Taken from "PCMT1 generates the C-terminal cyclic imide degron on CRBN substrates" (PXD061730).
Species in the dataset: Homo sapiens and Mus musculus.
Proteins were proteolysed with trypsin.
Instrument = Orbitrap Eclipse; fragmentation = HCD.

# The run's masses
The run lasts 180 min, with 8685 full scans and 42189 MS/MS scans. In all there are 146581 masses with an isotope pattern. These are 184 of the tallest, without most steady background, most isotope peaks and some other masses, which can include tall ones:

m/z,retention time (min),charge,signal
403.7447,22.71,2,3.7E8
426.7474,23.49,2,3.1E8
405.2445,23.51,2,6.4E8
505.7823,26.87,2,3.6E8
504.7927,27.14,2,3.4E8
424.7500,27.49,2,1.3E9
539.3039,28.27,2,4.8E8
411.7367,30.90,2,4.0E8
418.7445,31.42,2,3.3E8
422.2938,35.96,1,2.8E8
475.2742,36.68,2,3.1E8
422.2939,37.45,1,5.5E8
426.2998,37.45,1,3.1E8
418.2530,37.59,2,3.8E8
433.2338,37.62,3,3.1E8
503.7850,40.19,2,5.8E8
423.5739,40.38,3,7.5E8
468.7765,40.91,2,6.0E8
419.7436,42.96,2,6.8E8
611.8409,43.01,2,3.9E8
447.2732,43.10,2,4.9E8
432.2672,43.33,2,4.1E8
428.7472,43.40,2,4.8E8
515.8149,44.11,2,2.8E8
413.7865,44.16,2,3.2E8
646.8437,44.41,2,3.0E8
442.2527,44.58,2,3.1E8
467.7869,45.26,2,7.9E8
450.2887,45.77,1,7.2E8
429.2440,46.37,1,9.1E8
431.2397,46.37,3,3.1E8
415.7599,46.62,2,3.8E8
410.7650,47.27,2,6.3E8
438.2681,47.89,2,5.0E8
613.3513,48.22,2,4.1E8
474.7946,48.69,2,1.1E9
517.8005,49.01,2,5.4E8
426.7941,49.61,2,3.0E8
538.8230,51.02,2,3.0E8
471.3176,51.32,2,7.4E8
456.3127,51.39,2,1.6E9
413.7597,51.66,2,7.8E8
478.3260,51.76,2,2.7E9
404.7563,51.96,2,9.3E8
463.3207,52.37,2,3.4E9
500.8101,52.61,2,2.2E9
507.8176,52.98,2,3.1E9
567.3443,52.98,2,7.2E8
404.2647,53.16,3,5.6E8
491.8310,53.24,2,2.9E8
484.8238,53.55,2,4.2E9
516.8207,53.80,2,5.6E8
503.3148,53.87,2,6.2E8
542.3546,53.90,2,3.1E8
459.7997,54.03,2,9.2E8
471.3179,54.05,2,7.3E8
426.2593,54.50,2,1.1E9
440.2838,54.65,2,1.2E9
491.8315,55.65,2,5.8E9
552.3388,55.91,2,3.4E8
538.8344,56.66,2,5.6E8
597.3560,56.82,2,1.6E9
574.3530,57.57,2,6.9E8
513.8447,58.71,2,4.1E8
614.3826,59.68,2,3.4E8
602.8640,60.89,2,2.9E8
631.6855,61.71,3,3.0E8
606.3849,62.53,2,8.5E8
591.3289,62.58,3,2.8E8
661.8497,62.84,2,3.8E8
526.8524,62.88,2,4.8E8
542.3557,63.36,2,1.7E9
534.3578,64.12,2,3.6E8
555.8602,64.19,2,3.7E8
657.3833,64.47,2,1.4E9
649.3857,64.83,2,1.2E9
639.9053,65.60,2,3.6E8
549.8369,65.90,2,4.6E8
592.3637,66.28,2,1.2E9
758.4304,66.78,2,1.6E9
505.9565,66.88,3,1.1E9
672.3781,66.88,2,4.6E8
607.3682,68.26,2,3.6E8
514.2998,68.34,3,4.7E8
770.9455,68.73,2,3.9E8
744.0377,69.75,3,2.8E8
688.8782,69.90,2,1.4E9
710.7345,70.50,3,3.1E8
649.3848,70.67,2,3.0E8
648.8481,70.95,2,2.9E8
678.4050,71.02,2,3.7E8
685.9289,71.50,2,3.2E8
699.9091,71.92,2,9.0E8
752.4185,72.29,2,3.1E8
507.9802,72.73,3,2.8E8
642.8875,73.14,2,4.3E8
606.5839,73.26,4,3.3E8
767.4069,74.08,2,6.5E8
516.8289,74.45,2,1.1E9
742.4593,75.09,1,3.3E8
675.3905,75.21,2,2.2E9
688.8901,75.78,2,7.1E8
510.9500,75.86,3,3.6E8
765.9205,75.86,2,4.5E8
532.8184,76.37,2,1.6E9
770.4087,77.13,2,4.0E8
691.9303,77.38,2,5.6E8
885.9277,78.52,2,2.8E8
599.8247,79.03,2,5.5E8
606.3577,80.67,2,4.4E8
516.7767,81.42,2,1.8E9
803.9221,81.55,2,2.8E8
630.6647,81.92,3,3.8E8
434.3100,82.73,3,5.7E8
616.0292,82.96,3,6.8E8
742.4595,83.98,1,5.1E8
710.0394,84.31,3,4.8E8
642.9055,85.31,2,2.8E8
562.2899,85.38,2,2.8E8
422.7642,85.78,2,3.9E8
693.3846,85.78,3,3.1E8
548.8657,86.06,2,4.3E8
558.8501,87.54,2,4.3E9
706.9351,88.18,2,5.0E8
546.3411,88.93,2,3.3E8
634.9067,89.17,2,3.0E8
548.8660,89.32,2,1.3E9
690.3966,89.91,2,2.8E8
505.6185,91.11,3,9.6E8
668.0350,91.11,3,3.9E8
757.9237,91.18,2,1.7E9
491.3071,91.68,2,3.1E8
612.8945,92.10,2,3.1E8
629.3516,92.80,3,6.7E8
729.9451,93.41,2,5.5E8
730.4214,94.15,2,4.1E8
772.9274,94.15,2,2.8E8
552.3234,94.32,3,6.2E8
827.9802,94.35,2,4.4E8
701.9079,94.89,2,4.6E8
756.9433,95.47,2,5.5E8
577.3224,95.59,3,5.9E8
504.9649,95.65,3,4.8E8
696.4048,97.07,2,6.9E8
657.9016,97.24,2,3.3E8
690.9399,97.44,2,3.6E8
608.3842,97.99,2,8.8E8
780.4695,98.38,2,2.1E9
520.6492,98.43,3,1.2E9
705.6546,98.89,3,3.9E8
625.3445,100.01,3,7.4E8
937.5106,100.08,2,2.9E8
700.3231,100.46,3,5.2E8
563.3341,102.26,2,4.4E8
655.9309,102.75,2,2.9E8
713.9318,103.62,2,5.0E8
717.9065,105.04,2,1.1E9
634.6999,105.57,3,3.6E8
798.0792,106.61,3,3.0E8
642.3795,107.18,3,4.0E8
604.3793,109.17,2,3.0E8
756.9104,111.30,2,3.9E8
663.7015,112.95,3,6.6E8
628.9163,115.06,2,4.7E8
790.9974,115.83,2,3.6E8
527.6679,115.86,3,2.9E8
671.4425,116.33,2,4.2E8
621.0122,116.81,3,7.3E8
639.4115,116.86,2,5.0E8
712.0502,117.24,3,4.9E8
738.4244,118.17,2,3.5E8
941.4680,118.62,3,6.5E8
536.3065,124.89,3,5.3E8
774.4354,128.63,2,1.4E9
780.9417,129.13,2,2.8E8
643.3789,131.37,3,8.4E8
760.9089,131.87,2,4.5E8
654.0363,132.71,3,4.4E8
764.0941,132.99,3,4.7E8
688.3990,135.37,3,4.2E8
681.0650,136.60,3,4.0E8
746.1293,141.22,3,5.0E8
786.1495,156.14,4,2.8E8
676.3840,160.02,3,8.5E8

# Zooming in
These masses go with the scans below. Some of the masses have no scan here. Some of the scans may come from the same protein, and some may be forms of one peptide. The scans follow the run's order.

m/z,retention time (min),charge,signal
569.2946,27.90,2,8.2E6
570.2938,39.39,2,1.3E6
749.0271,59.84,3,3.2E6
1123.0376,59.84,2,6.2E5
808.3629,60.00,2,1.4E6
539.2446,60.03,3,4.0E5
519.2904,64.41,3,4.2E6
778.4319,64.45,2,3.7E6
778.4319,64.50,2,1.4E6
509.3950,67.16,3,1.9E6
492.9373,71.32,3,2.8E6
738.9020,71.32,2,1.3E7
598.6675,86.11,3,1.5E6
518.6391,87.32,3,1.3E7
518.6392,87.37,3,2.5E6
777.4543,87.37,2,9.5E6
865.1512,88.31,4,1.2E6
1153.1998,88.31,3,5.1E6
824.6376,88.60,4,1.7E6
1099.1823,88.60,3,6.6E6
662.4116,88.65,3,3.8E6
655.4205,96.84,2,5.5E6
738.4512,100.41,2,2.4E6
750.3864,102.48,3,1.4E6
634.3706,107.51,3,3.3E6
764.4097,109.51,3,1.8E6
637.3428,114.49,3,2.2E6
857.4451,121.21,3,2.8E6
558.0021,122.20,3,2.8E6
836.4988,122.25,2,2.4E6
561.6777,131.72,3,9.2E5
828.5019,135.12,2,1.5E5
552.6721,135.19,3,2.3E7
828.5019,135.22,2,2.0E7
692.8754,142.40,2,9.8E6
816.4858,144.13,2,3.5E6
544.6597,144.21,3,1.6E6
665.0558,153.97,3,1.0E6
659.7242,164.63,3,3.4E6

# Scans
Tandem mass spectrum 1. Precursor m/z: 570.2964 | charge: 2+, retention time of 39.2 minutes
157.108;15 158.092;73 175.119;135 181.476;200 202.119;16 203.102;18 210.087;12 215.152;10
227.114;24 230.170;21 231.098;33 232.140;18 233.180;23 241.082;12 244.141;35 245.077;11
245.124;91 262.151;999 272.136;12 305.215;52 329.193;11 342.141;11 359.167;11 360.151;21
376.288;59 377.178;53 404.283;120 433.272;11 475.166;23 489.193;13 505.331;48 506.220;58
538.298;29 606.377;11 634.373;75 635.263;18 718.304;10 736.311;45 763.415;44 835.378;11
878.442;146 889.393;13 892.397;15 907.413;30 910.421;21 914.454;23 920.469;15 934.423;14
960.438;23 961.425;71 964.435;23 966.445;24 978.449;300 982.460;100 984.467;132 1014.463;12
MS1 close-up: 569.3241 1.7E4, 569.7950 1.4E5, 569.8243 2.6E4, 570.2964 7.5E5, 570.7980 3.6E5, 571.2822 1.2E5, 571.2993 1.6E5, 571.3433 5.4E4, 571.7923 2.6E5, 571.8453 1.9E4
Explained peaks: no ion series assigned
Match: unknown

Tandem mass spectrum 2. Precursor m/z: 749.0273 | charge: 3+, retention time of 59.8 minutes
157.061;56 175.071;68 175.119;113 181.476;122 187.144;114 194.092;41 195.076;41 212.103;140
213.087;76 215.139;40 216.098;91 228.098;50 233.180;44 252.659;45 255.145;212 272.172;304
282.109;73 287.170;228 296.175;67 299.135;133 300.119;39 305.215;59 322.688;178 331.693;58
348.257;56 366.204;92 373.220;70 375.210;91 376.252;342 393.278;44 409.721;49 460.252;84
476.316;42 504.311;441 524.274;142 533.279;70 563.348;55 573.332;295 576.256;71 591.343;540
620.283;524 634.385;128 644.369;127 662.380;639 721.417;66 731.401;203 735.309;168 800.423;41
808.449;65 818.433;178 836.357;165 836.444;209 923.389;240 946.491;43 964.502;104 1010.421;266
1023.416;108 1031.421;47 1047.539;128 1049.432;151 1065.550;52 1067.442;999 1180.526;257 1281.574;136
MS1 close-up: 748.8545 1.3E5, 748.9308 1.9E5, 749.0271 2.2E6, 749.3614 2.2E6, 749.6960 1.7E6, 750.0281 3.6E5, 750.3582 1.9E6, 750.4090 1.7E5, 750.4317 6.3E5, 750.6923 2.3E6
Explained peaks: 175.119 (y1) | 272.172 (y2) | 373.220 (y3) | 460.252 (y4) | 620.283 (y5) | 735.309 (y6) | 836.357 (y7) | 923.389 (y8) | 1010.421 (y9) | 1067.442 (y10) | 1180.526 (y11) | 1281.574 (y12) | 376.252 (b1) | 504.311 (b2) | 591.343 (b3) | 662.380 (b4) | 836.444 (b6) | 964.502 (b7) | 1065.550 (b8) | 255.145 (y2-NH3) | 1049.432 (y10-H2O) | 573.332 (b3-H2O) | 644.369 (b4-H2O) | 731.401 (b5-H2O) | 818.433 (b6-H2O) | 946.491 (b7-H2O) | 1047.539 (b8-H2O) | 348.257 (a1) | 476.316 (a2) | 563.348 (a3) | 634.385 (a4) | 808.449 (a6) | 157.061 (int(SS-H2O)) | 175.071 (int(SS)) | 187.144 (int(TL-CO)) | 215.139 (int(TL)) | 216.098 (int(QS)) | 305.215 (intact tag)
Match: [+304.2071]-AQSASSQTLGSSTDC[+57.0215]STPR
Match confidence: confident, 99%
Competing matches: none
From: Transmembrane protein 266 (Tmem266, Q8BZB3)

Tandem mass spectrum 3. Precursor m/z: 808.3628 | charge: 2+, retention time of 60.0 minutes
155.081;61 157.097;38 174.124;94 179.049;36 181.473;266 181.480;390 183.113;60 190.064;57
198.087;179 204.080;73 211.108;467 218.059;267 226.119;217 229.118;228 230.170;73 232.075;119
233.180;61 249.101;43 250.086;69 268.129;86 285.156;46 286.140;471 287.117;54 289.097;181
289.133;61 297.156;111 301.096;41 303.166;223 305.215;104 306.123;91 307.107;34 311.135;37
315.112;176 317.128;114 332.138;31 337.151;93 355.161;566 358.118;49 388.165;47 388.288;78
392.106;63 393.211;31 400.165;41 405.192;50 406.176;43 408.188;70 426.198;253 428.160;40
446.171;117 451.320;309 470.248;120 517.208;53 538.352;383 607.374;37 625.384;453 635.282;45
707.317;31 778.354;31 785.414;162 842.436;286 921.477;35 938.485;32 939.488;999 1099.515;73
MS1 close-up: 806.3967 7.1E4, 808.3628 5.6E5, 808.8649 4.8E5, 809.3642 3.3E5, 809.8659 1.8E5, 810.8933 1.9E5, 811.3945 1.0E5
Explained peaks: 451.320 (y1) | 538.352 (y2) | 625.384 (y3) | 785.414 (y4) | 842.436 (y5) | 939.488 (y6) | 470.248 (y6++) | 1099.515 (y7) | 229.118 (b2) | 286.140 (b3) | 446.171 (b4) | 517.208 (b5) | 607.374 (y3-H2O) | 921.477 (y6-H2O) | 211.108 (b2-H2O) | 268.129 (b3-H2O) | 428.160 (b4-H2O) | 155.081 (int(PG)) | 157.097 (int(VG)) | 190.064 (int(GC[+57.0215]-CO)) | 204.080 (int(C[+57.0215]A-CO)) | 218.059 (int(GC[+57.0215])) | 232.075 (int(C[+57.0215]A)) | 289.097 (int(GC[+57.0215]A)) | 315.112 (int(C[+57.0215]PG)) | 317.128 (int(VGC[+57.0215])) | 388.165 (int(VGC[+57.0215]A)) | 392.106 (int(C[+57.0215]AC[+57.0215])) | 305.215 (intact tag)
Match: [+42.0106]-SVGC[+57.0215]AC[+57.0215]PGC[+57.0215]SSK[+304.2071]
Match confidence: confident, 99%
Competing matches: none
From: LIM domain-binding protein 1 (Ldb1, P70662)

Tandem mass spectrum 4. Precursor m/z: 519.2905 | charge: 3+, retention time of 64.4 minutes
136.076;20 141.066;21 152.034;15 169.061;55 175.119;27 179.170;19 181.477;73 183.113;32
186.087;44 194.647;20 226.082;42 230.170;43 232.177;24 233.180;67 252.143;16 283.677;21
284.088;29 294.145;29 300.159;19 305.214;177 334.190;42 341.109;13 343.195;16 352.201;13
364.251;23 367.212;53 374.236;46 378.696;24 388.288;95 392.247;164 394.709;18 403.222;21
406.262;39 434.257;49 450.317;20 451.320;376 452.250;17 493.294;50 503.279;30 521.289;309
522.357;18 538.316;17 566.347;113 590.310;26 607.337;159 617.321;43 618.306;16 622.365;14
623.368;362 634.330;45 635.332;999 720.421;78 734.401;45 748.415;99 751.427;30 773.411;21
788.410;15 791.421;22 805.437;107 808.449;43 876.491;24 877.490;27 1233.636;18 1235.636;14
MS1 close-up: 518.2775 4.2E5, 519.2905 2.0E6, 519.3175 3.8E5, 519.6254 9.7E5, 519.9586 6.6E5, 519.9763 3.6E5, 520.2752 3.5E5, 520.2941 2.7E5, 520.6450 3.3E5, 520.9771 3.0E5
Explained peaks: 451.320 (y1) | 566.347 (y2) | 283.677 (y2++) | 623.368 (y3) | 751.427 (y4) | 808.449 (y5) | 392.247 (b1) | 521.289 (b2) | 635.332 (b3) | 748.415 (b4) | 805.437 (b5) | 734.401 (y4-NH3) | 367.212 (y4-H2O++) | 791.421 (y5-NH3) | 503.279 (b2-H2O) | 617.321 (b3-H2O) | 618.306 (b3-NH3) | 788.410 (b5-NH3) | 364.251 (a1) | 493.294 (a2) | 607.337 (a3) | 720.421 (a4) | 186.087 (int(GQ)) | 305.214 (intact tag)
Match: [+304.2071]-SENLGQGDK[+304.2071]
Match confidence: confident, 99%
Competing matches: none
From: Replication protein A 70 kDa DNA-binding subunit (Rpa1, Q8VEE4)

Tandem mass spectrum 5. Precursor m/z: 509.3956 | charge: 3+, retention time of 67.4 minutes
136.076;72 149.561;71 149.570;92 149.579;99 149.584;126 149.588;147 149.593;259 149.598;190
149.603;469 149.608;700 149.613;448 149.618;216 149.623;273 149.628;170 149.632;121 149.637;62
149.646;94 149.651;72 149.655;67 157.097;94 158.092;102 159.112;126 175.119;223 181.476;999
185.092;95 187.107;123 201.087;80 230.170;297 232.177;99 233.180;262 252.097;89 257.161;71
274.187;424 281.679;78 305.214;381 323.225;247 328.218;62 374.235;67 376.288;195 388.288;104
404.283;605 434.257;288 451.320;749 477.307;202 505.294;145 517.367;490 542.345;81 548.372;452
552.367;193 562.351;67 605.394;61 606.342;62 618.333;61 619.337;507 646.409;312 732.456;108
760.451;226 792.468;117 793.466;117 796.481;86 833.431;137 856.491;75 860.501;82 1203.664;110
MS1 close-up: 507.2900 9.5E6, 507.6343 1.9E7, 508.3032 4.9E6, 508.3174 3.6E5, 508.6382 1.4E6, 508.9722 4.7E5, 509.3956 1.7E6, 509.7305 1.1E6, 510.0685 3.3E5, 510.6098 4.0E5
Explained peaks: no ion series assigned
Match: no reliable match

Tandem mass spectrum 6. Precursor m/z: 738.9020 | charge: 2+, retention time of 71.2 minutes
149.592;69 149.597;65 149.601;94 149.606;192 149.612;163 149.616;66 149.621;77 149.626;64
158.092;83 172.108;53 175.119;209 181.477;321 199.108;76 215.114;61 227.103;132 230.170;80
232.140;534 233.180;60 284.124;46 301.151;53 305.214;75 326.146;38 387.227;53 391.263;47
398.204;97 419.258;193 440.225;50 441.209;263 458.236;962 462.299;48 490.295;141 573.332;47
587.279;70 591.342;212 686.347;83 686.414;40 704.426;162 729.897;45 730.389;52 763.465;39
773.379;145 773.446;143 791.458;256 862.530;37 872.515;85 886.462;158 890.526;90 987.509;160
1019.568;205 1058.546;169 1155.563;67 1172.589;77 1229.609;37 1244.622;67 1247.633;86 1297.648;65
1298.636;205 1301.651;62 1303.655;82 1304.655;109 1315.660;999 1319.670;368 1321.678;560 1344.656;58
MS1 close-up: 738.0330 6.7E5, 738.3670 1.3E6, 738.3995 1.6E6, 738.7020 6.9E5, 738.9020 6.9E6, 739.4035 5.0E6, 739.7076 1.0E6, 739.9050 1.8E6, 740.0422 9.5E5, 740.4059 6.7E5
Explained peaks: 175.119 (y1) | 232.140 (y2) | 458.236 (y4) | 587.279 (y5) | 686.347 (y6) | 773.379 (y7) | 886.462 (y8) | 987.509 (y9) | 1058.546 (y10) | 419.258 (b1) | 490.295 (b2) | 591.342 (b3) | 704.426 (b4) | 791.458 (b5) | 890.526 (b6) | 1019.568 (b7) | 158.092 (y1-NH3) | 215.114 (y2-NH3) | 440.225 (y4-H2O) | 441.209 (y4-NH3) | 573.332 (b3-H2O) | 686.414 (b4-H2O) | 773.446 (b5-H2O) | 872.515 (b6-H2O) | 391.263 (a1) | 462.299 (a2) | 763.465 (a5) | 862.530 (a6) | 729.897 (parent-H2O++) | 730.389 (parent-NH3++) | 199.108 (int(EP-CO)) | 227.103 (int(EP)) | 284.124 (int(PEG)) | 305.214 (intact tag)
Match: [+304.2071]-NATLSVEPEGR
Match confidence: confident, 99%
Competing matches: none
From: Acyl-coenzyme A thioesterase 2, mitochondrial (Acot2, Q9QYR9)

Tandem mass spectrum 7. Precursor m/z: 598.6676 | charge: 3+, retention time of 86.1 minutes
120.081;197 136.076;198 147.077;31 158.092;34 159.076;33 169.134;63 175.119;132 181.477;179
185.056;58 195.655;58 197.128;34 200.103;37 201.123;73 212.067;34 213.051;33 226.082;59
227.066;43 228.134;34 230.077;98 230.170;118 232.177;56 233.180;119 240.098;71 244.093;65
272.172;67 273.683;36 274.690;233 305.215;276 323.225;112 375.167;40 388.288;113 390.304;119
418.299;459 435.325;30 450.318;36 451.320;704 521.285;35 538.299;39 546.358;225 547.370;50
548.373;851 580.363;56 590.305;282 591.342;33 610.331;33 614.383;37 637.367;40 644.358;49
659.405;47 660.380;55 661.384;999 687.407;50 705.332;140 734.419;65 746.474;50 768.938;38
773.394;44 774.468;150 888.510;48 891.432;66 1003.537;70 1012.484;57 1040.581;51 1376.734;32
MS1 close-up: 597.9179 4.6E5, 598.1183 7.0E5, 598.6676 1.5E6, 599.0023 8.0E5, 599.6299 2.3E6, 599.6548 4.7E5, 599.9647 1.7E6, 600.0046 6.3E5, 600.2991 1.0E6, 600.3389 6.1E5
Explained peaks: 451.320 (y1) | 548.373 (y2) | 274.690 (y2++) | 418.299 (b1) | 546.358 (b2) | 661.384 (b3) | 774.468 (b4) | 888.510 (b5) | 1003.537 (b6) | 659.405 (y3-H2O) | 644.358 (b3-NH3) | 390.304 (a1) | 746.474 (a4) | 228.134 (int(IN)) | 230.077 (int(ND)) | 244.093 (int(QD)) | 305.215 (intact tag)
Match: [+304.2071]-IQDINDNEPK[+304.2071]
Match confidence: confident, 99%
Competing matches: none
From: Cadherin-20 (Cdh20, Q9Z0M3) (or a close relative)

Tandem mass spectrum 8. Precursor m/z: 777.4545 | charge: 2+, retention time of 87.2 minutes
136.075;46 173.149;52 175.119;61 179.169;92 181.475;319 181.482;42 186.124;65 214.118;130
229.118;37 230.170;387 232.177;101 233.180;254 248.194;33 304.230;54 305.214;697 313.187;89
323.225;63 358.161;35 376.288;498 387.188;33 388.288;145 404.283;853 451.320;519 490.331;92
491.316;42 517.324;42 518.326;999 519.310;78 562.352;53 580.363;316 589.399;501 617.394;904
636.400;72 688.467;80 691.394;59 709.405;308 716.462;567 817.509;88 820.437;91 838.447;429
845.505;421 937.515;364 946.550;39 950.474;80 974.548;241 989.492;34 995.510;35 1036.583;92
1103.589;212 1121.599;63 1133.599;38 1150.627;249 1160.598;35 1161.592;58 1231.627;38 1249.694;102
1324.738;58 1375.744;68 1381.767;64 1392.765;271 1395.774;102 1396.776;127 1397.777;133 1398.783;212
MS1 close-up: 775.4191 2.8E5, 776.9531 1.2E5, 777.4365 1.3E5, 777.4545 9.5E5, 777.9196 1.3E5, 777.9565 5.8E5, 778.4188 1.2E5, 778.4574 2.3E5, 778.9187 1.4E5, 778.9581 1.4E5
Explained peaks: 451.320 (y1) | 580.363 (y2) | 709.405 (y3) | 838.447 (y4) | 937.515 (y5) | 1036.583 (y6) | 1150.627 (y7) | 404.283 (b1) | 518.326 (b2) | 617.394 (b3) | 716.462 (b4) | 845.505 (b5) | 974.548 (b6) | 1103.589 (b7) | 562.352 (y2-H2O) | 691.394 (y3-H2O) | 820.437 (y4-H2O) | 1133.599 (y7-NH3) | 376.288 (a1) | 490.331 (a2) | 589.399 (a3) | 688.467 (a4) | 817.509 (a5) | 946.550 (a6) | 186.124 (int(NV-CO)) | 214.118 (int(NV)) | 229.118 (int(VE)) | 313.187 (int(NVV)) | 358.161 (int(VEQ[+0.9840])) | 305.214 (intact tag)
Match: [+304.2071]-VNVVEQ[+0.9840]EK[+304.2071]
Match confidence: confident, 99%
Competing matches: none
From: Alpha-enolase (Eno1, P17182)

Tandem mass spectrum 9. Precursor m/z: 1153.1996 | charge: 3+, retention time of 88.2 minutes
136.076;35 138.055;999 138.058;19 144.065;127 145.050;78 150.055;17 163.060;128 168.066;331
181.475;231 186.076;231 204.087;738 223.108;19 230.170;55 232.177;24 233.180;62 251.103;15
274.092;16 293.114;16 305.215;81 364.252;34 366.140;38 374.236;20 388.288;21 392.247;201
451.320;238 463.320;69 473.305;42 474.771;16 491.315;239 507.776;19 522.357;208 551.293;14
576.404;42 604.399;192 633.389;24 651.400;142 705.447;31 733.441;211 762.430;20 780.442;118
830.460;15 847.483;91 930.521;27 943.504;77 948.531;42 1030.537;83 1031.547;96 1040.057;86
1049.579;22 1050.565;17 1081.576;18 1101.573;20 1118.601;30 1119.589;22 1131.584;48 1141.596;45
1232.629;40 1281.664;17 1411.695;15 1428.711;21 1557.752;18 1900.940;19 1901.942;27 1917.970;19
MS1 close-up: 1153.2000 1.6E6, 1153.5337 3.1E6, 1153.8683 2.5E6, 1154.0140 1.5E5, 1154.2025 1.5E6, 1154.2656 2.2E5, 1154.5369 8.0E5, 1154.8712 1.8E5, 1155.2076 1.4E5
Explained peaks: 451.320 (y1) | 522.357 (y2) | 651.400 (y3) | 780.442 (y4) | 943.504 (y5) | 1030.537 (y6) | 1131.584 (y7) | 1232.629 (y8) | 392.247 (b1) | 491.315 (b2) | 604.399 (b3) | 733.441 (b4) | 847.483 (b5) | 948.531 (b6) | 1049.579 (b7) | 1428.711 (b10) | 1557.752 (b11) | 633.389 (y3-H2O) | 762.430 (y4-H2O) | 473.305 (b2-H2O) | 830.460 (b5-NH3) | 930.521 (b6-H2O) | 1118.601 (b8-H2O) | 1119.589 (b8-NH3) | 1281.664 (b9-H2O) | 1411.695 (b10-NH3) | 364.252 (a1) | 463.320 (a2) | 576.404 (a3) | 705.447 (a4) | 138.055 (oxonium HexNAc fragment) | 144.065 (oxonium HexNAc fragment) | 168.066 (oxonium HexNAc-2H2O) | 186.076 (oxonium HexNAc-H2O) | 204.087 (oxonium HexNAc) | 366.140 (oxonium HexHexNAc) | 1040.057 (Y0++) | 1141.596 (Y1++) | 223.108 (int(SY-CO)) | 251.103 (int(SY)) | 293.114 (int(YE)) | 136.076 (Y immonium) | 305.215 (intact tag) | 1031.547 (y6 13C)
Match: [+304.2071]-SVLEN[+1378.4757]TTSYEEAK[+304.2071]
Match confidence: fairly confident, 90%
Competing matches: none
From: Acid ceramidase (Asah1, Q9WV54)

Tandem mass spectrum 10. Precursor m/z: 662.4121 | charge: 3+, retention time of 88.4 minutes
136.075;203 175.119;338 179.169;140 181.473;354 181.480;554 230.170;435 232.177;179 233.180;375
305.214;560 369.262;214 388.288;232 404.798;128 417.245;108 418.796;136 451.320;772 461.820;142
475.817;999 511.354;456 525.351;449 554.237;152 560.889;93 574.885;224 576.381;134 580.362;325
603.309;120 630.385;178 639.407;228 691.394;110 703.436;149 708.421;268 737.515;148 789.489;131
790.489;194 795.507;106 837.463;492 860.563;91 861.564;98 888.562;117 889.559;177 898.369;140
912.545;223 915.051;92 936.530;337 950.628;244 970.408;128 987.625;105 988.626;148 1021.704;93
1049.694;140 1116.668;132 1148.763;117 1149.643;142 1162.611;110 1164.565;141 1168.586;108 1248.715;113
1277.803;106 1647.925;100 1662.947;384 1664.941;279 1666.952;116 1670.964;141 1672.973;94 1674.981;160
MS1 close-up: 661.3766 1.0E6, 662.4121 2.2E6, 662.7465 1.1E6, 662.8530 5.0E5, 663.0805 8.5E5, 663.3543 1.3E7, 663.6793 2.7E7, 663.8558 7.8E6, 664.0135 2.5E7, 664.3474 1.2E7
Explained peaks: 451.320 (y1) | 580.362 (y2) | 708.421 (y3) | 837.463 (y4) | 936.530 (y5) | 1149.643 (y7) | 1248.715 (y8) | 737.515 (b1) | 369.262 (b1++) | 418.796 (b2++) | 950.628 (b3) | 475.817 (b3++) | 1049.694 (b4) | 525.351 (b4++) | 1148.763 (b5) | 574.885 (b5++) | 1277.803 (b6) | 639.407 (b6++) | 703.436 (b7++) | 691.394 (y3-NH3) | 1021.704 (a4) | 305.214 (intact tag)
Match: [+304.2071]-K[+304.2071]VNVVEQEK[+304.2071]
Match confidence: confident, 99%
Competing matches: none
From: Alpha-enolase (Eno1, P17182)

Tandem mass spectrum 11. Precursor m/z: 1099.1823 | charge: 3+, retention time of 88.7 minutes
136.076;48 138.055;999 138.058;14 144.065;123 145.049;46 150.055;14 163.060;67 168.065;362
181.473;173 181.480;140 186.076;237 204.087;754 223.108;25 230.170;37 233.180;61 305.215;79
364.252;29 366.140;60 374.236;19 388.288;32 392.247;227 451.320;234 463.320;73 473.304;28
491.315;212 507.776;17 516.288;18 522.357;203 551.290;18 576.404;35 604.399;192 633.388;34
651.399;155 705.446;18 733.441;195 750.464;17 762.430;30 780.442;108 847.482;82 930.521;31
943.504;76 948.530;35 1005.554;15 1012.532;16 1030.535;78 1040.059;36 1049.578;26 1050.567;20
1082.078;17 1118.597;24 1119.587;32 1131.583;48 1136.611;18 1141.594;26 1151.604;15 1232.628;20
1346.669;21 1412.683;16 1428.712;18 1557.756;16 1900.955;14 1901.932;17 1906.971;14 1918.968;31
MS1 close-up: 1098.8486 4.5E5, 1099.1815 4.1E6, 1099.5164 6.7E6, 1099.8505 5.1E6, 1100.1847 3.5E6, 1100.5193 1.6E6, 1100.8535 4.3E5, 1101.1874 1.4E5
Explained peaks: 451.320 (y1) | 522.357 (y2) | 651.399 (y3) | 780.442 (y4) | 943.504 (y5) | 1030.535 (y6) | 1131.583 (y7) | 1232.628 (y8) | 1346.669 (y9) | 392.247 (b1) | 491.315 (b2) | 604.399 (b3) | 733.441 (b4) | 847.482 (b5) | 948.530 (b6) | 1049.578 (b7) | 1136.611 (b8) | 1428.712 (b10) | 1557.756 (b11) | 633.388 (y3-H2O) | 762.430 (y4-H2O) | 1012.532 (y6-H2O) | 473.304 (b2-H2O) | 930.521 (b6-H2O) | 1118.597 (b8-H2O) | 1119.587 (b8-NH3) | 364.252 (a1) | 463.320 (a2) | 576.404 (a3) | 705.446 (a4) | 138.055 (oxonium HexNAc fragment) | 144.065 (oxonium HexNAc fragment) | 168.065 (oxonium HexNAc-2H2O) | 186.076 (oxonium HexNAc-H2O) | 204.087 (oxonium HexNAc) | 366.140 (oxonium HexHexNAc) | 1040.059 (Y0++) | 1141.594 (Y1++) | 136.076 (Y immonium) | 305.215 (intact tag)
Match: [+304.2071]-SVLEN[+1216.4229]TTSYEEAK[+304.2071]
Match confidence: fairly confident, 90%
Competing matches: none
From: Acid ceramidase (Asah1, Q9WV54)

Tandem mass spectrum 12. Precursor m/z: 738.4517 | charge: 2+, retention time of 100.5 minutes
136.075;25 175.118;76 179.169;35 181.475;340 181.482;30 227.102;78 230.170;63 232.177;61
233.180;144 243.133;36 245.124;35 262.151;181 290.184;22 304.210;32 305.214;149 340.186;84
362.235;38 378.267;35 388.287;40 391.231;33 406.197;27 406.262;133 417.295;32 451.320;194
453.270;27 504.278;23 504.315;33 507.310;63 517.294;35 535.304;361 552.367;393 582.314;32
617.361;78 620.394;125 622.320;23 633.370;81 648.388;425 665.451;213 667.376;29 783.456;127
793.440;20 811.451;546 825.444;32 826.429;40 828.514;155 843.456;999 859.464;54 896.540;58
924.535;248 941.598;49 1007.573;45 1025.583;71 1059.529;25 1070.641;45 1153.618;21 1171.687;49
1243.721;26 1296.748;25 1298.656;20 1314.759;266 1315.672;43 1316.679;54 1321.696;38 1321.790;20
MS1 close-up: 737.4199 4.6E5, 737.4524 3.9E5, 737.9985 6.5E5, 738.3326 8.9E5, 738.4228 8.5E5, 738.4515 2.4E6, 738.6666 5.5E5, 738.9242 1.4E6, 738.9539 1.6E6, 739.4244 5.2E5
Explained peaks: 451.320 (y1) | 552.367 (y2) | 665.451 (y3) | 828.514 (y4) | 941.598 (y5) | 1070.641 (y6) | 406.262 (b1) | 535.304 (b2) | 648.388 (b3) | 811.451 (b4) | 924.535 (b5) | 1025.583 (b6) | 517.294 (b2-H2O) | 793.440 (b4-H2O) | 1007.573 (b6-H2O) | 378.267 (a1) | 507.310 (a2) | 620.394 (a3) | 783.456 (a4) | 896.540 (a5) | 243.133 (int(EL)) | 406.197 (int(ELY)) | 136.075 (Y immonium) | 305.214 (intact tag)
Match: [+304.2071]-TELYITK[+304.2071]
Match confidence: confident, 99%
Competing matches: none
From: 11-beta-hydroxysteroid dehydrogenase 1 (Hsd11b1, P50172)
Likely interfering peptide: [+304.2071]-ITDPEILESR/2 at m/z 738.91, with 175.118 (y1) | 262.151 (y2) | 504.278 (y4) | 617.361 (y5) | 843.456 (y7) | 1059.529 (y9)

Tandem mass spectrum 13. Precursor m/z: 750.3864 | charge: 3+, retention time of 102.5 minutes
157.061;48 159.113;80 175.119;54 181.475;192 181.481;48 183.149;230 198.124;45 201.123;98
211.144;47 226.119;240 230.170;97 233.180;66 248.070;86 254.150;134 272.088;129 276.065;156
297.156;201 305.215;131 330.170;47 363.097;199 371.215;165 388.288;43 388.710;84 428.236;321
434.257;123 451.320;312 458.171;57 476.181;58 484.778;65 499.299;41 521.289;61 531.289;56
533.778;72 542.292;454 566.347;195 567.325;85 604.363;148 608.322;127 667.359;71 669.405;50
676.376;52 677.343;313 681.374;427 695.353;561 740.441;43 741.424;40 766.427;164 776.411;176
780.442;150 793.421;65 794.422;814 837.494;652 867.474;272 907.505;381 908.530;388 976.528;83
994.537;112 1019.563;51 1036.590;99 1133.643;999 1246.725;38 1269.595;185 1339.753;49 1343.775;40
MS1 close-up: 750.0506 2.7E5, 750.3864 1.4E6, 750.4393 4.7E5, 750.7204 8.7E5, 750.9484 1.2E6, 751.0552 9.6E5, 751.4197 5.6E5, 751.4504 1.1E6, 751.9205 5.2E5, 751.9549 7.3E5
Explained peaks: 451.320 (y1) | 566.347 (y2) | 681.374 (y3) | 780.442 (y4) | 867.474 (y5) | 434.257 (b1) | 521.289 (b2) | 608.322 (b3) | 695.353 (b4) | 794.422 (b5) | 907.505 (b6) | 994.537 (b7) | 1269.595 (b9) | 677.343 (b4-H2O) | 776.411 (b5-H2O) | 976.528 (b7-H2O) | 667.359 (a4) | 766.427 (a5) | 363.097 (int(SC[+57.0215]D)) | 476.181 (int(LSC[+57.0215]D)) | 305.215 (intact tag)
Match: [+304.2071]-ESSSVLSC[+57.0215]DISVDDK[+304.2071]
Match confidence: confident, 99%
Competing matches: none
From: Transducin-like enhancer protein 1 (Tle1, Q62440) (or a close relative)

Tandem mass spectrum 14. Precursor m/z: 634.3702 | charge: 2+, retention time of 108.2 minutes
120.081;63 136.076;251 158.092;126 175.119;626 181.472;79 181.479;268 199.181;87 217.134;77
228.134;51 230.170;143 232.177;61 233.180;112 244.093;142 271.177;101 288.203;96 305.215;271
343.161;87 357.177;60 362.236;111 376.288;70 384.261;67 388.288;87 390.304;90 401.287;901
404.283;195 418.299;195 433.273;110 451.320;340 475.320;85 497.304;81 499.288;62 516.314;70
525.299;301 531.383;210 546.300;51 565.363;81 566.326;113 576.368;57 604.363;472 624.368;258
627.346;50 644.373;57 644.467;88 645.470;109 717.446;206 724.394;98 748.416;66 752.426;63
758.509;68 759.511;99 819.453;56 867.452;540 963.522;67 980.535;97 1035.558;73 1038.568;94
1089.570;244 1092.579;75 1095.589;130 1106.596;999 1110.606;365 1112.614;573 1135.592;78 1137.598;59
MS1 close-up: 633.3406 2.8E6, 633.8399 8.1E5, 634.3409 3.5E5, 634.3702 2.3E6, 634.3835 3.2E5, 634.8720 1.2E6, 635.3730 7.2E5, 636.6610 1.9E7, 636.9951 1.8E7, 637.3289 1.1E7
Explained peaks: 175.119 (y1) | 288.203 (y2) | 401.287 (y3) | 516.314 (y4) | 644.373 (y5) | 362.236 (b1) | 525.299 (b2) | 624.368 (b3) | 752.426 (b4) | 867.452 (b5) | 980.535 (b6) | 158.092 (y1-NH3) | 271.177 (y2-NH3) | 384.261 (y3-NH3) | 499.288 (y4-NH3) | 627.346 (y5-NH3) | 497.304 (a2) | 343.161 (int(VQD)) | 357.177 (int(QDL)) | 136.076 (Y immonium) | 305.215 (intact tag)
Match: [+304.2071]-GYVQDLLR
Match confidence: confident, 99%
Competing matches: none
From: SWI/SNF-related matrix-associated actin-dependent regulator of chromatin subfamily D member 3 (Smarcd3, Q6P9Z1)

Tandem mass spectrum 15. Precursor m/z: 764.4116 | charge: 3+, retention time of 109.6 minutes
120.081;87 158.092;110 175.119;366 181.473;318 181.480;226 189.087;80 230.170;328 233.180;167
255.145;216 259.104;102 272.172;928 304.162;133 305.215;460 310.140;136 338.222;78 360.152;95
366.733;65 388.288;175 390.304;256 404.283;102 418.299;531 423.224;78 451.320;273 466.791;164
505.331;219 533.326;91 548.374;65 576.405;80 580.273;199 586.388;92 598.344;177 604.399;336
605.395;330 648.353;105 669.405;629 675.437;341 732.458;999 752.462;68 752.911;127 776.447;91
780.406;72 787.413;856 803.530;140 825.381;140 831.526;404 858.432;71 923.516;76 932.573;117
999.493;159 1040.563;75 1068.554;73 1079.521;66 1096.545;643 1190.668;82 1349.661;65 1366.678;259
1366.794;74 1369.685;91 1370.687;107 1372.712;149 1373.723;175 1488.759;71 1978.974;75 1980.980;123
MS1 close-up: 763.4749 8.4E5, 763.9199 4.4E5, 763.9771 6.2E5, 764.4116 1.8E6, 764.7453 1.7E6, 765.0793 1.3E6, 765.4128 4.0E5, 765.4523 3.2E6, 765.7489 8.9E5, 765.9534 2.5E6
Explained peaks: 175.119 (y1) | 272.172 (y2) | 787.413 (y6) | 999.493 (y8) | 1096.545 (y9) | 418.299 (b1) | 533.326 (b2) | 648.353 (b3) | 598.344 (b5++) | 752.911 (b8++) | 158.092 (y1-NH3) | 255.145 (y2-NH3) | 1079.521 (y9-NH3) | 390.304 (a1) | 505.331 (a2) | 310.140 (int(PPD)) | 423.224 (int(PPDI)) | 305.215 (intact tag)
Match: [+304.2071]-LDDDK[+304.2071]PPDIC[+57.0215]LEPR
Match confidence: confident, 99%
Competing matches: none
From: PHD finger protein 24 (Phf24, Q80TL4)

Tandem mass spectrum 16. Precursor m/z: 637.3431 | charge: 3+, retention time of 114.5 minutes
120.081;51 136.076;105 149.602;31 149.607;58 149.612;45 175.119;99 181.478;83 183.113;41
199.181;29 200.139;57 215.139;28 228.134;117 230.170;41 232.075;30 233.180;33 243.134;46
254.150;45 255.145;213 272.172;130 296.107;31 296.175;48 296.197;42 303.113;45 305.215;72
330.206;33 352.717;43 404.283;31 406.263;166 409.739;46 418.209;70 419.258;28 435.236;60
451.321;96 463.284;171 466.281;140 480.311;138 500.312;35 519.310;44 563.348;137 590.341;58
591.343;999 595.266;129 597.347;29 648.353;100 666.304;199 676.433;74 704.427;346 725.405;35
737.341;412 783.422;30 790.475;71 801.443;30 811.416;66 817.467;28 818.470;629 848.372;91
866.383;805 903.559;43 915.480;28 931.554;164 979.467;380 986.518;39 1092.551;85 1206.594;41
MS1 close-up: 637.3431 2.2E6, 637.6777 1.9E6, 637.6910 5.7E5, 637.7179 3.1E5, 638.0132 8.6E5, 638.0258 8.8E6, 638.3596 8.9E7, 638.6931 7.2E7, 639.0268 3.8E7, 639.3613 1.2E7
Explained peaks: 175.119 (y1) | 272.172 (y2) | 435.236 (y3) | 595.266 (y4) | 666.304 (y5) | 737.341 (y6) | 866.383 (y7) | 979.467 (y8) | 1092.551 (y9) | 1206.594 (y10) | 406.263 (b1) | 463.284 (b2) | 591.343 (b3) | 704.427 (b4) | 818.470 (b5) | 931.554 (b6) | 255.145 (y2-NH3) | 418.209 (y3-NH3) | 848.372 (y7-H2O) | 801.443 (b5-NH3) | 563.348 (a3) | 676.433 (a4) | 790.475 (a5) | 903.559 (a6) | 200.139 (int(LN-CO)) | 215.139 (int(IE-CO)) | 228.134 (int(LN)) | 232.075 (int(AC[+57.0215])) | 243.134 (int(IE)) | 303.113 (int(AAC[+57.0215])) | 136.076 (Y immonium) | 305.215 (intact tag)
Match: [+304.2071]-TGQLNLIEAAC[+57.0215]YPR
Match confidence: confident, 99%
Competing matches: none
From: HECT domain E3 ubiquitin protein ligase 4 (Hectd4, E9Q2E4)

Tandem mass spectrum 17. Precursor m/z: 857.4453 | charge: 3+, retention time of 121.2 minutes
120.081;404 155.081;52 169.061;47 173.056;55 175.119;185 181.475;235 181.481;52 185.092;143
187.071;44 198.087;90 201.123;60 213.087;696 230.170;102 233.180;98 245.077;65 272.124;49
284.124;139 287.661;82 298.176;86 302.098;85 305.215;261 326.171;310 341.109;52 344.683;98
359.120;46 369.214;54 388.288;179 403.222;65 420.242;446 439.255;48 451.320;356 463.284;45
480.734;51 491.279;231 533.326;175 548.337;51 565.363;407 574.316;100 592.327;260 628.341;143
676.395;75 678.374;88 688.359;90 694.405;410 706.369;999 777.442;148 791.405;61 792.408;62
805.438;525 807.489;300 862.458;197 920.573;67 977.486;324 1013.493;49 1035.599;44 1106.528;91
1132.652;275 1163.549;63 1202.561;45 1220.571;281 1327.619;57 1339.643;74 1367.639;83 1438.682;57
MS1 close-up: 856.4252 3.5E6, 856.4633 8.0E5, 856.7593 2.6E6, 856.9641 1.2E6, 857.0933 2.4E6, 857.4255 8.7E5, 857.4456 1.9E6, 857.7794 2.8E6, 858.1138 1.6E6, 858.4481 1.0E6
Explained peaks: 451.320 (y1) | 565.363 (y2) | 694.405 (y3) | 807.489 (y4) | 920.573 (y5) | 1035.599 (y6) | 1132.652 (y7) | 420.242 (b1) | 491.279 (b2) | 592.327 (b3) | 706.369 (b4) | 805.438 (b5) | 862.458 (b6) | 977.486 (b7) | 1106.528 (b8) | 1163.549 (b9) | 1220.571 (b10) | 1367.639 (b11) | 1438.682 (b12) | 548.337 (y2-NH3) | 676.395 (y3-H2O) | 574.316 (b3-H2O) | 688.359 (b4-H2O) | 1202.561 (b10-H2O) | 463.284 (a2) | 678.374 (a4) | 777.442 (a5) | 1339.643 (a11) | 169.061 (int(EG-H2O)) | 173.056 (int(GD)) | 185.092 (int(PN[+0.9840]-CO)) | 187.071 (int(EG)) | 213.087 (int(PN[+0.9840])) | 245.077 (int(DE)) | 272.124 (int(VGD)) | 284.124 (int(APN[+0.9840])) | 302.098 (int(GDE)) | 326.171 (int(PN[+0.9840]I)) | 359.120 (int(GDEG)) | 439.255 (int(PN[+0.9840]IL)) | 120.081 (F immonium) | 305.215 (intact tag)
Match: [+304.2071]-DATNVGDEGGFAPN[+0.9840]ILENK[+304.2071]
Match confidence: confident, 99%
Competing matches: none
From: Alpha-enolase (Eno1, P17182)

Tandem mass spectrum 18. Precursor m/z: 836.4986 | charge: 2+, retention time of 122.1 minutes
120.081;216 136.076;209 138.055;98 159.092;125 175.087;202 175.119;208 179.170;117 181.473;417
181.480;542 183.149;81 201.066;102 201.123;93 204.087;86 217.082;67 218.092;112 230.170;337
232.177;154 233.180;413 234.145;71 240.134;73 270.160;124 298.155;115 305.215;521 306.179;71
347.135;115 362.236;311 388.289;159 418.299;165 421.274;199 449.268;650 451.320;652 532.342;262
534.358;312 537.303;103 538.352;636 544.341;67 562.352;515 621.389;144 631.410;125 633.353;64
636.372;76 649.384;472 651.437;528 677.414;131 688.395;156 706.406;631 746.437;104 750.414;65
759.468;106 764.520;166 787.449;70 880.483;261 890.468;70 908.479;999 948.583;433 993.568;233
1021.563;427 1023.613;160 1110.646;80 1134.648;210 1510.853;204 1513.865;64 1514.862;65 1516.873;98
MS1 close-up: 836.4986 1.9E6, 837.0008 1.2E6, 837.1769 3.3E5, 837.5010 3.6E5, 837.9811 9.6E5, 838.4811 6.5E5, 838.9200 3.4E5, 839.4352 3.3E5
Explained peaks: 451.320 (y1) | 538.352 (y2) | 651.437 (y3) | 764.520 (y4) | 1023.613 (y6) | 1110.646 (y7) | 362.236 (b1) | 449.268 (b2) | 562.352 (b3) | 649.384 (b4) | 706.406 (b5) | 908.479 (b6) | 1021.563 (b7) | 1134.648 (b8) | 948.583 (y5-H2O) | 544.341 (b3-H2O) | 688.395 (b5-H2O) | 890.468 (b6-H2O) | 421.274 (a2) | 534.358 (a3) | 621.389 (a4) | 880.483 (a6) | 993.568 (a7) | 201.123 (int(SL)) | 347.135 (int(SGW[+15.9949])) | 159.092 (W immonium) | 305.215 (intact tag)
Match: [+304.2071]-GSLSGW[+15.9949]ILSK[+304.2071]
Match confidence: fairly confident, 90%
Competing matches: none
From: Calnexin (Canx, P35564)

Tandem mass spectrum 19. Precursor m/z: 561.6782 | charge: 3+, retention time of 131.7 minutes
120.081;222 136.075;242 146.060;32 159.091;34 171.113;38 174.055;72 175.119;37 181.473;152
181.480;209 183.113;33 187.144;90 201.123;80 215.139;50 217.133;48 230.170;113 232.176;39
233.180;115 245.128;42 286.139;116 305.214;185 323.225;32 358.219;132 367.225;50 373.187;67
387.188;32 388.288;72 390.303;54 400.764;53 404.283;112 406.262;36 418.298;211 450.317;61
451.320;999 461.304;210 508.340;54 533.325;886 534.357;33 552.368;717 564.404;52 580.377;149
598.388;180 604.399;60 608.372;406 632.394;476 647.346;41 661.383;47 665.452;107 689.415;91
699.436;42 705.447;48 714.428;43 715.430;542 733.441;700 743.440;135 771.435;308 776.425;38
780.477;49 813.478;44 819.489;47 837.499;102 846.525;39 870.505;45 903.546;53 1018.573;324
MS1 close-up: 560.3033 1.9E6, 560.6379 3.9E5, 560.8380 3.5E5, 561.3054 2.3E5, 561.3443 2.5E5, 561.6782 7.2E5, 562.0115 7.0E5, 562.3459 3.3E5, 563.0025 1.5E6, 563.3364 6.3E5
Explained peaks: 451.320 (y1) | 552.368 (y2) | 665.452 (y3) | 780.477 (y4) | 837.499 (y5) | 418.298 (b1) | 533.325 (b2) | 632.394 (b3) | 733.441 (b4) | 846.525 (b5) | 903.546 (b6) | 1018.573 (b7) | 534.357 (y2-H2O) | 819.489 (y5-H2O) | 715.430 (b4-H2O) | 390.303 (a1) | 604.399 (a3) | 705.447 (a4) | 171.113 (int(LG)) | 183.113 (int(VT-H2O)) | 187.144 (int(TL-CO)) | 201.123 (int(VT)) | 215.139 (int(TL)) | 286.139 (int(LGD)) | 387.188 (int(TLGD)) | 305.214 (intact tag)
Match: [+304.2071]-LDVTLGDLTK[+304.2071]
Match confidence: confident, 99%
Competing matches: none
From: Phosphatidylinositol 3,4,5-trisphosphate 5-phosphatase 2 (Inppl1, Q6P549)

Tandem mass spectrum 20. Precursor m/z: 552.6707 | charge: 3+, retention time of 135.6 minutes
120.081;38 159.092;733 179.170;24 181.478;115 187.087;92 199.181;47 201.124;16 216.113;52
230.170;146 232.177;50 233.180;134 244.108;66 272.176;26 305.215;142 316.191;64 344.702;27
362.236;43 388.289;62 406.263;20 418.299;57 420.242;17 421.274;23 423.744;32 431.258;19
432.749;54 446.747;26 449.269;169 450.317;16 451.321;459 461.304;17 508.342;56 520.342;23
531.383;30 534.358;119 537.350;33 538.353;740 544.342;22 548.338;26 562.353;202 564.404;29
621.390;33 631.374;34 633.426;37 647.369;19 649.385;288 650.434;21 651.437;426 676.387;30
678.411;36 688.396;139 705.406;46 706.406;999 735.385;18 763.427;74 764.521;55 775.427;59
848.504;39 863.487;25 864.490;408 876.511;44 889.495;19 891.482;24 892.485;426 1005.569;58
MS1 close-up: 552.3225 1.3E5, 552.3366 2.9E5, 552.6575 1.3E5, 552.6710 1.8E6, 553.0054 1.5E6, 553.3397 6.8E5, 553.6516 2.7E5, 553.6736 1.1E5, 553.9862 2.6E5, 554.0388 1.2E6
Against scan 18, this peptide measures about 15.99 Da lighter. Recurring here: scan 18's b2, b3, b4, b5, y1, y2, y3 and y4. Shifted by that mass: scan 18's b6 to 892.485, b7 to 1005.569.
Explained peaks: 451.321 (y1) | 538.353 (y2) | 651.437 (y3) | 764.521 (y4) | 362.236 (b1) | 449.269 (b2) | 562.353 (b3) | 649.385 (b4) | 706.406 (b5) | 892.485 (b6) | 1005.569 (b7) | 520.342 (y2-H2O) | 633.426 (y3-H2O) | 431.258 (b2-H2O) | 544.342 (b3-H2O) | 631.374 (b4-H2O) | 688.396 (b5-H2O) | 421.274 (a2) | 534.358 (a3) | 621.390 (a4) | 678.411 (a5) | 864.490 (a6) | 201.124 (int(SL)) | 216.113 (int(GW-CO)) | 244.108 (int(GW)) | 159.092 (W immonium) | 305.215 (intact tag)
Match: [+304.2071]-GSLSGWILSK[+304.2071]
Match confidence: confident, 99%
Competing matches: none
From: Calnexin (Canx, P35564)

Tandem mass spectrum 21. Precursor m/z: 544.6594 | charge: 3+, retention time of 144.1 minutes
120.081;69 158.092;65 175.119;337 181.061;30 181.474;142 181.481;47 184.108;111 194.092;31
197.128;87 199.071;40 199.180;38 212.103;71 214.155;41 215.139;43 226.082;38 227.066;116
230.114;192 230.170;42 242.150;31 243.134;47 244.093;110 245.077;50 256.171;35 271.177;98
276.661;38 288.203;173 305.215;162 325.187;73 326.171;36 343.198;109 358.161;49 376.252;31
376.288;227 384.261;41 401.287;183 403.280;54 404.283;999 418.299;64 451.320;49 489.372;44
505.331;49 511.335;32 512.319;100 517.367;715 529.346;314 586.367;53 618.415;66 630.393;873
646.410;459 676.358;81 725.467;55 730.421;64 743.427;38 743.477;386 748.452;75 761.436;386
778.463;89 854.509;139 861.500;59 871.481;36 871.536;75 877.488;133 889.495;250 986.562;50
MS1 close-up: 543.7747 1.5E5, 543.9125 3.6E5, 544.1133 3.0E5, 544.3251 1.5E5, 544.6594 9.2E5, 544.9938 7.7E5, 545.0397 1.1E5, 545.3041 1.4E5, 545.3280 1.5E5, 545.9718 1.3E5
Explained peaks: 175.119 (y1) | 288.203 (y2) | 401.287 (y3) | 529.346 (y4) | 630.393 (y5) | 743.477 (y6) | 871.536 (y7) | 986.562 (y8) | 404.283 (b1) | 517.367 (b2) | 646.410 (b3) | 761.436 (b4) | 889.495 (b5) | 158.092 (y1-NH3) | 271.177 (y2-NH3) | 384.261 (y3-NH3) | 511.335 (y4-H2O) | 512.319 (y4-NH3) | 725.467 (y6-H2O) | 854.509 (y7-NH3) | 743.427 (b4-H2O) | 871.481 (b5-H2O) | 376.288 (a1) | 489.372 (a2) | 618.415 (a3) | 861.500 (a5) | 197.128 (int(LT-H2O)) | 212.103 (int(TQ-H2O)) | 214.155 (int(QL-CO)) | 215.139 (int(LT)) | 227.066 (int(ED-H2O)) | 230.114 (int(TQ)) | 242.150 (int(QL)) | 243.134 (int(LE)) | 244.093 (int(DQ)) | 245.077 (int(ED)) | 325.187 (int(QLT-H2O)) | 343.198 (int(QLT)) | 358.161 (int(LED)) | 305.215 (intact tag)
Match: [+304.2071]-VLEDQLTQILR
Match confidence: confident, 99%
Competing matches: none
From: HECT domain E3 ubiquitin protein ligase 4 (Hectd4, E9Q2E4)

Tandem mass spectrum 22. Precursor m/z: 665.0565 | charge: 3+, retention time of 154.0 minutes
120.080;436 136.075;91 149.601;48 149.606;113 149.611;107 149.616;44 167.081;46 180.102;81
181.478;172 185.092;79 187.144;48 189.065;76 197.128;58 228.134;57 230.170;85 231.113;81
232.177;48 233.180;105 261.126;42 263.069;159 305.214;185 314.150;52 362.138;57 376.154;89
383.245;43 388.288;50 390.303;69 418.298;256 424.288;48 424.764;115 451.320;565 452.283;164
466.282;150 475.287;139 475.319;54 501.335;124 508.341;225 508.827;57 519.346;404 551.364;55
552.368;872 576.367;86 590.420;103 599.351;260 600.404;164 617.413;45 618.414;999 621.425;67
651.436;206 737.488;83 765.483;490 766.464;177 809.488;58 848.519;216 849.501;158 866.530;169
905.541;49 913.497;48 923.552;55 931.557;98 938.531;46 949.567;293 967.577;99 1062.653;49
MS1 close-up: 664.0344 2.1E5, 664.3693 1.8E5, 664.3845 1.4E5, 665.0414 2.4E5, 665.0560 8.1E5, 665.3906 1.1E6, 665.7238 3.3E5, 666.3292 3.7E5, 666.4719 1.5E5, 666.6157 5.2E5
Explained peaks: 451.320 (y1) | 552.368 (y2) | 651.436 (y3) | 766.464 (y4) | 913.497 (y5) | 418.298 (b1) | 519.346 (b2) | 618.414 (b3) | 765.483 (b4) | 866.530 (b5) | 967.577 (b6) | 849.501 (y5-CH4SO) | 501.335 (b2-H2O) | 600.404 (b3-H2O) | 848.519 (b5-H2O) | 949.567 (b6-H2O) | 1062.653 (b7-H2O) | 390.303 (a1) | 590.420 (a3) | 737.488 (a4) | 261.126 (int(LM[+15.9949])) | 263.069 (int(M[+15.9949]D)) | 362.138 (int(M[+15.9949]DV)) | 376.154 (int(LM[+15.9949]D)) | 120.080 (F immonium) | 305.214 (intact tag)
Match: [+304.2071]-LTVFTTLM[+15.9949]DVTK[+304.2071]
Match confidence: confident, 99%
Competing matches: none
From: Acid ceramidase (Asah1, Q9WV54)

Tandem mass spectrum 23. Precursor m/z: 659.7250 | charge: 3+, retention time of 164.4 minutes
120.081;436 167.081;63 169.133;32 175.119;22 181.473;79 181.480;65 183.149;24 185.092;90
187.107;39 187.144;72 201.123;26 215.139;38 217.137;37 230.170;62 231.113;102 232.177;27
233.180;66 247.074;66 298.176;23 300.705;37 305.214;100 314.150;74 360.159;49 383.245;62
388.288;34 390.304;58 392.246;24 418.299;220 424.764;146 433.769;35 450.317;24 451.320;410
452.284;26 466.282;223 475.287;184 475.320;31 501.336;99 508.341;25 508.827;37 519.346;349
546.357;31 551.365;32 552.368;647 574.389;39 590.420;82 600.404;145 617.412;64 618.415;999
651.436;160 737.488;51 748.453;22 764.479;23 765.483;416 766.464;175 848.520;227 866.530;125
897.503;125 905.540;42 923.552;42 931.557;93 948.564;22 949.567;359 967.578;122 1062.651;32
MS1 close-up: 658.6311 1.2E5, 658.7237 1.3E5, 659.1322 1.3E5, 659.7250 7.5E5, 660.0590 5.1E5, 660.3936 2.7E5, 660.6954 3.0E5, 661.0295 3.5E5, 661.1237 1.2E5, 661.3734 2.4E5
Compared with scan 22, this peptide measures about 15.99 Da lighter. The peaks in common include scan 22's b3, b4, b5, b6, y1, y2, y3 and y4. Moved by the same mass: scan 22's y5 to 897.503.
Explained peaks: 451.320 (y1) | 552.368 (y2) | 651.436 (y3) | 766.464 (y4) | 897.503 (y5) | 418.299 (b1) | 519.346 (b2) | 618.415 (b3) | 765.483 (b4) | 866.530 (b5) | 967.578 (b6) | 748.453 (y4-H2O) | 501.336 (b2-H2O) | 600.404 (b3-H2O) | 848.520 (b5-H2O) | 949.567 (b6-H2O) | 1062.651 (b7-H2O) | 390.304 (a1) | 590.420 (a3) | 737.488 (a4) | 187.144 (int(TL-CO)) | 201.123 (int(TV)) | 215.139 (int(TL)) | 247.074 (int(MD)) | 360.159 (int(LMD)) | 120.081 (F immonium) | 305.214 (intact tag)
Match: [+304.2071]-LTVFTTLMDVTK[+304.2071]
Match confidence: confident, 99%
Competing matches: none
From: Acid ceramidase (Asah1, Q9WV54)

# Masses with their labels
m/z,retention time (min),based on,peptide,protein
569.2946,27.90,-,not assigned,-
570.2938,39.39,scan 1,not assigned,-
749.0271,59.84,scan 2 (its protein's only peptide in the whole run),[+304.2071]-AQSASSQTLGSSTDC[+57.0215]STPR,Tmem266 (rests on one peptide)
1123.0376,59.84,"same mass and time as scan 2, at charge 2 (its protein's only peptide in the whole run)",[+304.2071]-AQSASSQTLGSSTDC[+57.0215]STPR,Tmem266 (rests on one peptide)
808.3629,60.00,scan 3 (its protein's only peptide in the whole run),[+42.0106]-SVGC[+57.0215]AC[+57.0215]PGC[+57.0215]SSK[+304.2071],Ldb1 (rests on one peptide)
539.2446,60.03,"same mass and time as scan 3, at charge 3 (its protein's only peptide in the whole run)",[+42.0106]-SVGC[+57.0215]AC[+57.0215]PGC[+57.0215]SSK[+304.2071],Ldb1 (rests on one peptide)
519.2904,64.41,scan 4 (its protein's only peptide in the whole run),[+304.2071]-SENLGQGDK[+304.2071],Rpa1 (rests on one peptide)
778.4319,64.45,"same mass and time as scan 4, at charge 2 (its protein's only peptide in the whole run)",[+304.2071]-SENLGQGDK[+304.2071],Rpa1 (rests on one peptide)
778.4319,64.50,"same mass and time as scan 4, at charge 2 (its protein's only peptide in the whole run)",[+304.2071]-SENLGQGDK[+304.2071],Rpa1 (rests on one peptide)
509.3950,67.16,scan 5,not assigned,-
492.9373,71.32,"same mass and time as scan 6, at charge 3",[+304.2071]-NATLSVEPEGR,Acot2
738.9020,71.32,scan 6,[+304.2071]-NATLSVEPEGR,Acot2
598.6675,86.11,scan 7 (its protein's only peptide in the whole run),[+304.2071]-IQDINDNEPK[+304.2071],Cdh20 (or a close relative) (rests on one peptide)
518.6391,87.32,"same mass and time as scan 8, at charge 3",[+304.2071]-VNVVEQ[+0.9840]EK[+304.2071],Eno1
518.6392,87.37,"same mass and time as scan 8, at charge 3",[+304.2071]-VNVVEQ[+0.9840]EK[+304.2071],Eno1
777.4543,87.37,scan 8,[+304.2071]-VNVVEQ[+0.9840]EK[+304.2071],Eno1
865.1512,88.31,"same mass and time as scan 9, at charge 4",[+304.2071]-SVLEN[+1378.4757]TTSYEEAK[+304.2071],Asah1
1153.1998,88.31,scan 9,[+304.2071]-SVLEN[+1378.4757]TTSYEEAK[+304.2071],Asah1
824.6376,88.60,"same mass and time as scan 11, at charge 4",[+304.2071]-SVLEN[+1216.4229]TTSYEEAK[+304.2071],Asah1
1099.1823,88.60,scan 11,[+304.2071]-SVLEN[+1216.4229]TTSYEEAK[+304.2071],Asah1
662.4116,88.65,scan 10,[+304.2071]-K[+304.2071]VNVVEQEK[+304.2071],Eno1
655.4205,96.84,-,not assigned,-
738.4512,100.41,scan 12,[+304.2071]-TELYITK[+304.2071],Hsd11b1
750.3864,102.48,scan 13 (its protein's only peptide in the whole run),[+304.2071]-ESSSVLSC[+57.0215]DISVDDK[+304.2071],Tle1 (or a close relative) (rests on one peptide)
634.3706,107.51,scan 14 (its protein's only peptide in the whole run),[+304.2071]-GYVQDLLR,Smarcd3 (rests on one peptide)
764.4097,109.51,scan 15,[+304.2071]-LDDDK[+304.2071]PPDIC[+57.0215]LEPR,Phf24
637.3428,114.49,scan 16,[+304.2071]-TGQLNLIEAAC[+57.0215]YPR,Hectd4
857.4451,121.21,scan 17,[+304.2071]-DATNVGDEGGFAPN[+0.9840]ILENK[+304.2071],Eno1
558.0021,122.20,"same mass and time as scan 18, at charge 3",[+304.2071]-GSLSGW[+15.9949]ILSK[+304.2071],Canx
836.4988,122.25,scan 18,[+304.2071]-GSLSGW[+15.9949]ILSK[+304.2071],Canx
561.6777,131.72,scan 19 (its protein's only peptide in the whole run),[+304.2071]-LDVTLGDLTK[+304.2071],Inppl1 (rests on one peptide)
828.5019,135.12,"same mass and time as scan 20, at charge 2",[+304.2071]-GSLSGWILSK[+304.2071],Canx
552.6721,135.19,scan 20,[+304.2071]-GSLSGWILSK[+304.2071],Canx
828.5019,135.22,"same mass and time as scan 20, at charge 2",[+304.2071]-GSLSGWILSK[+304.2071],Canx
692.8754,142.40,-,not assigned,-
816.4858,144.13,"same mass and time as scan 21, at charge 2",[+304.2071]-VLEDQLTQILR,Hectd4
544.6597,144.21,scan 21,[+304.2071]-VLEDQLTQILR,Hectd4
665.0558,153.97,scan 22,[+304.2071]-LTVFTTLM[+15.9949]DVTK[+304.2071],Asah1
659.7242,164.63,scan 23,[+304.2071]-LTVFTTLMDVTK[+304.2071],Asah1

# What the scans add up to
- Scans 8, 10 and 17: 3 peptides of Alpha-enolase (Eno1, P17182). These scans cover residues 81-89 and 203-221 of its 434 residues.
- Scans 9, 11, 22 and 23: 2 peptides of Acid ceramidase (Asah1, Q9WV54). These scans cover residues 254-266 and 366-377 of its 394 residues.
- Scans 16 and 21: 2 peptides of HECT domain E3 ubiquitin protein ligase 4 (Hectd4, E9Q2E4). These scans cover residues 3053-3066 and 3731-3741 of its 4418 residues.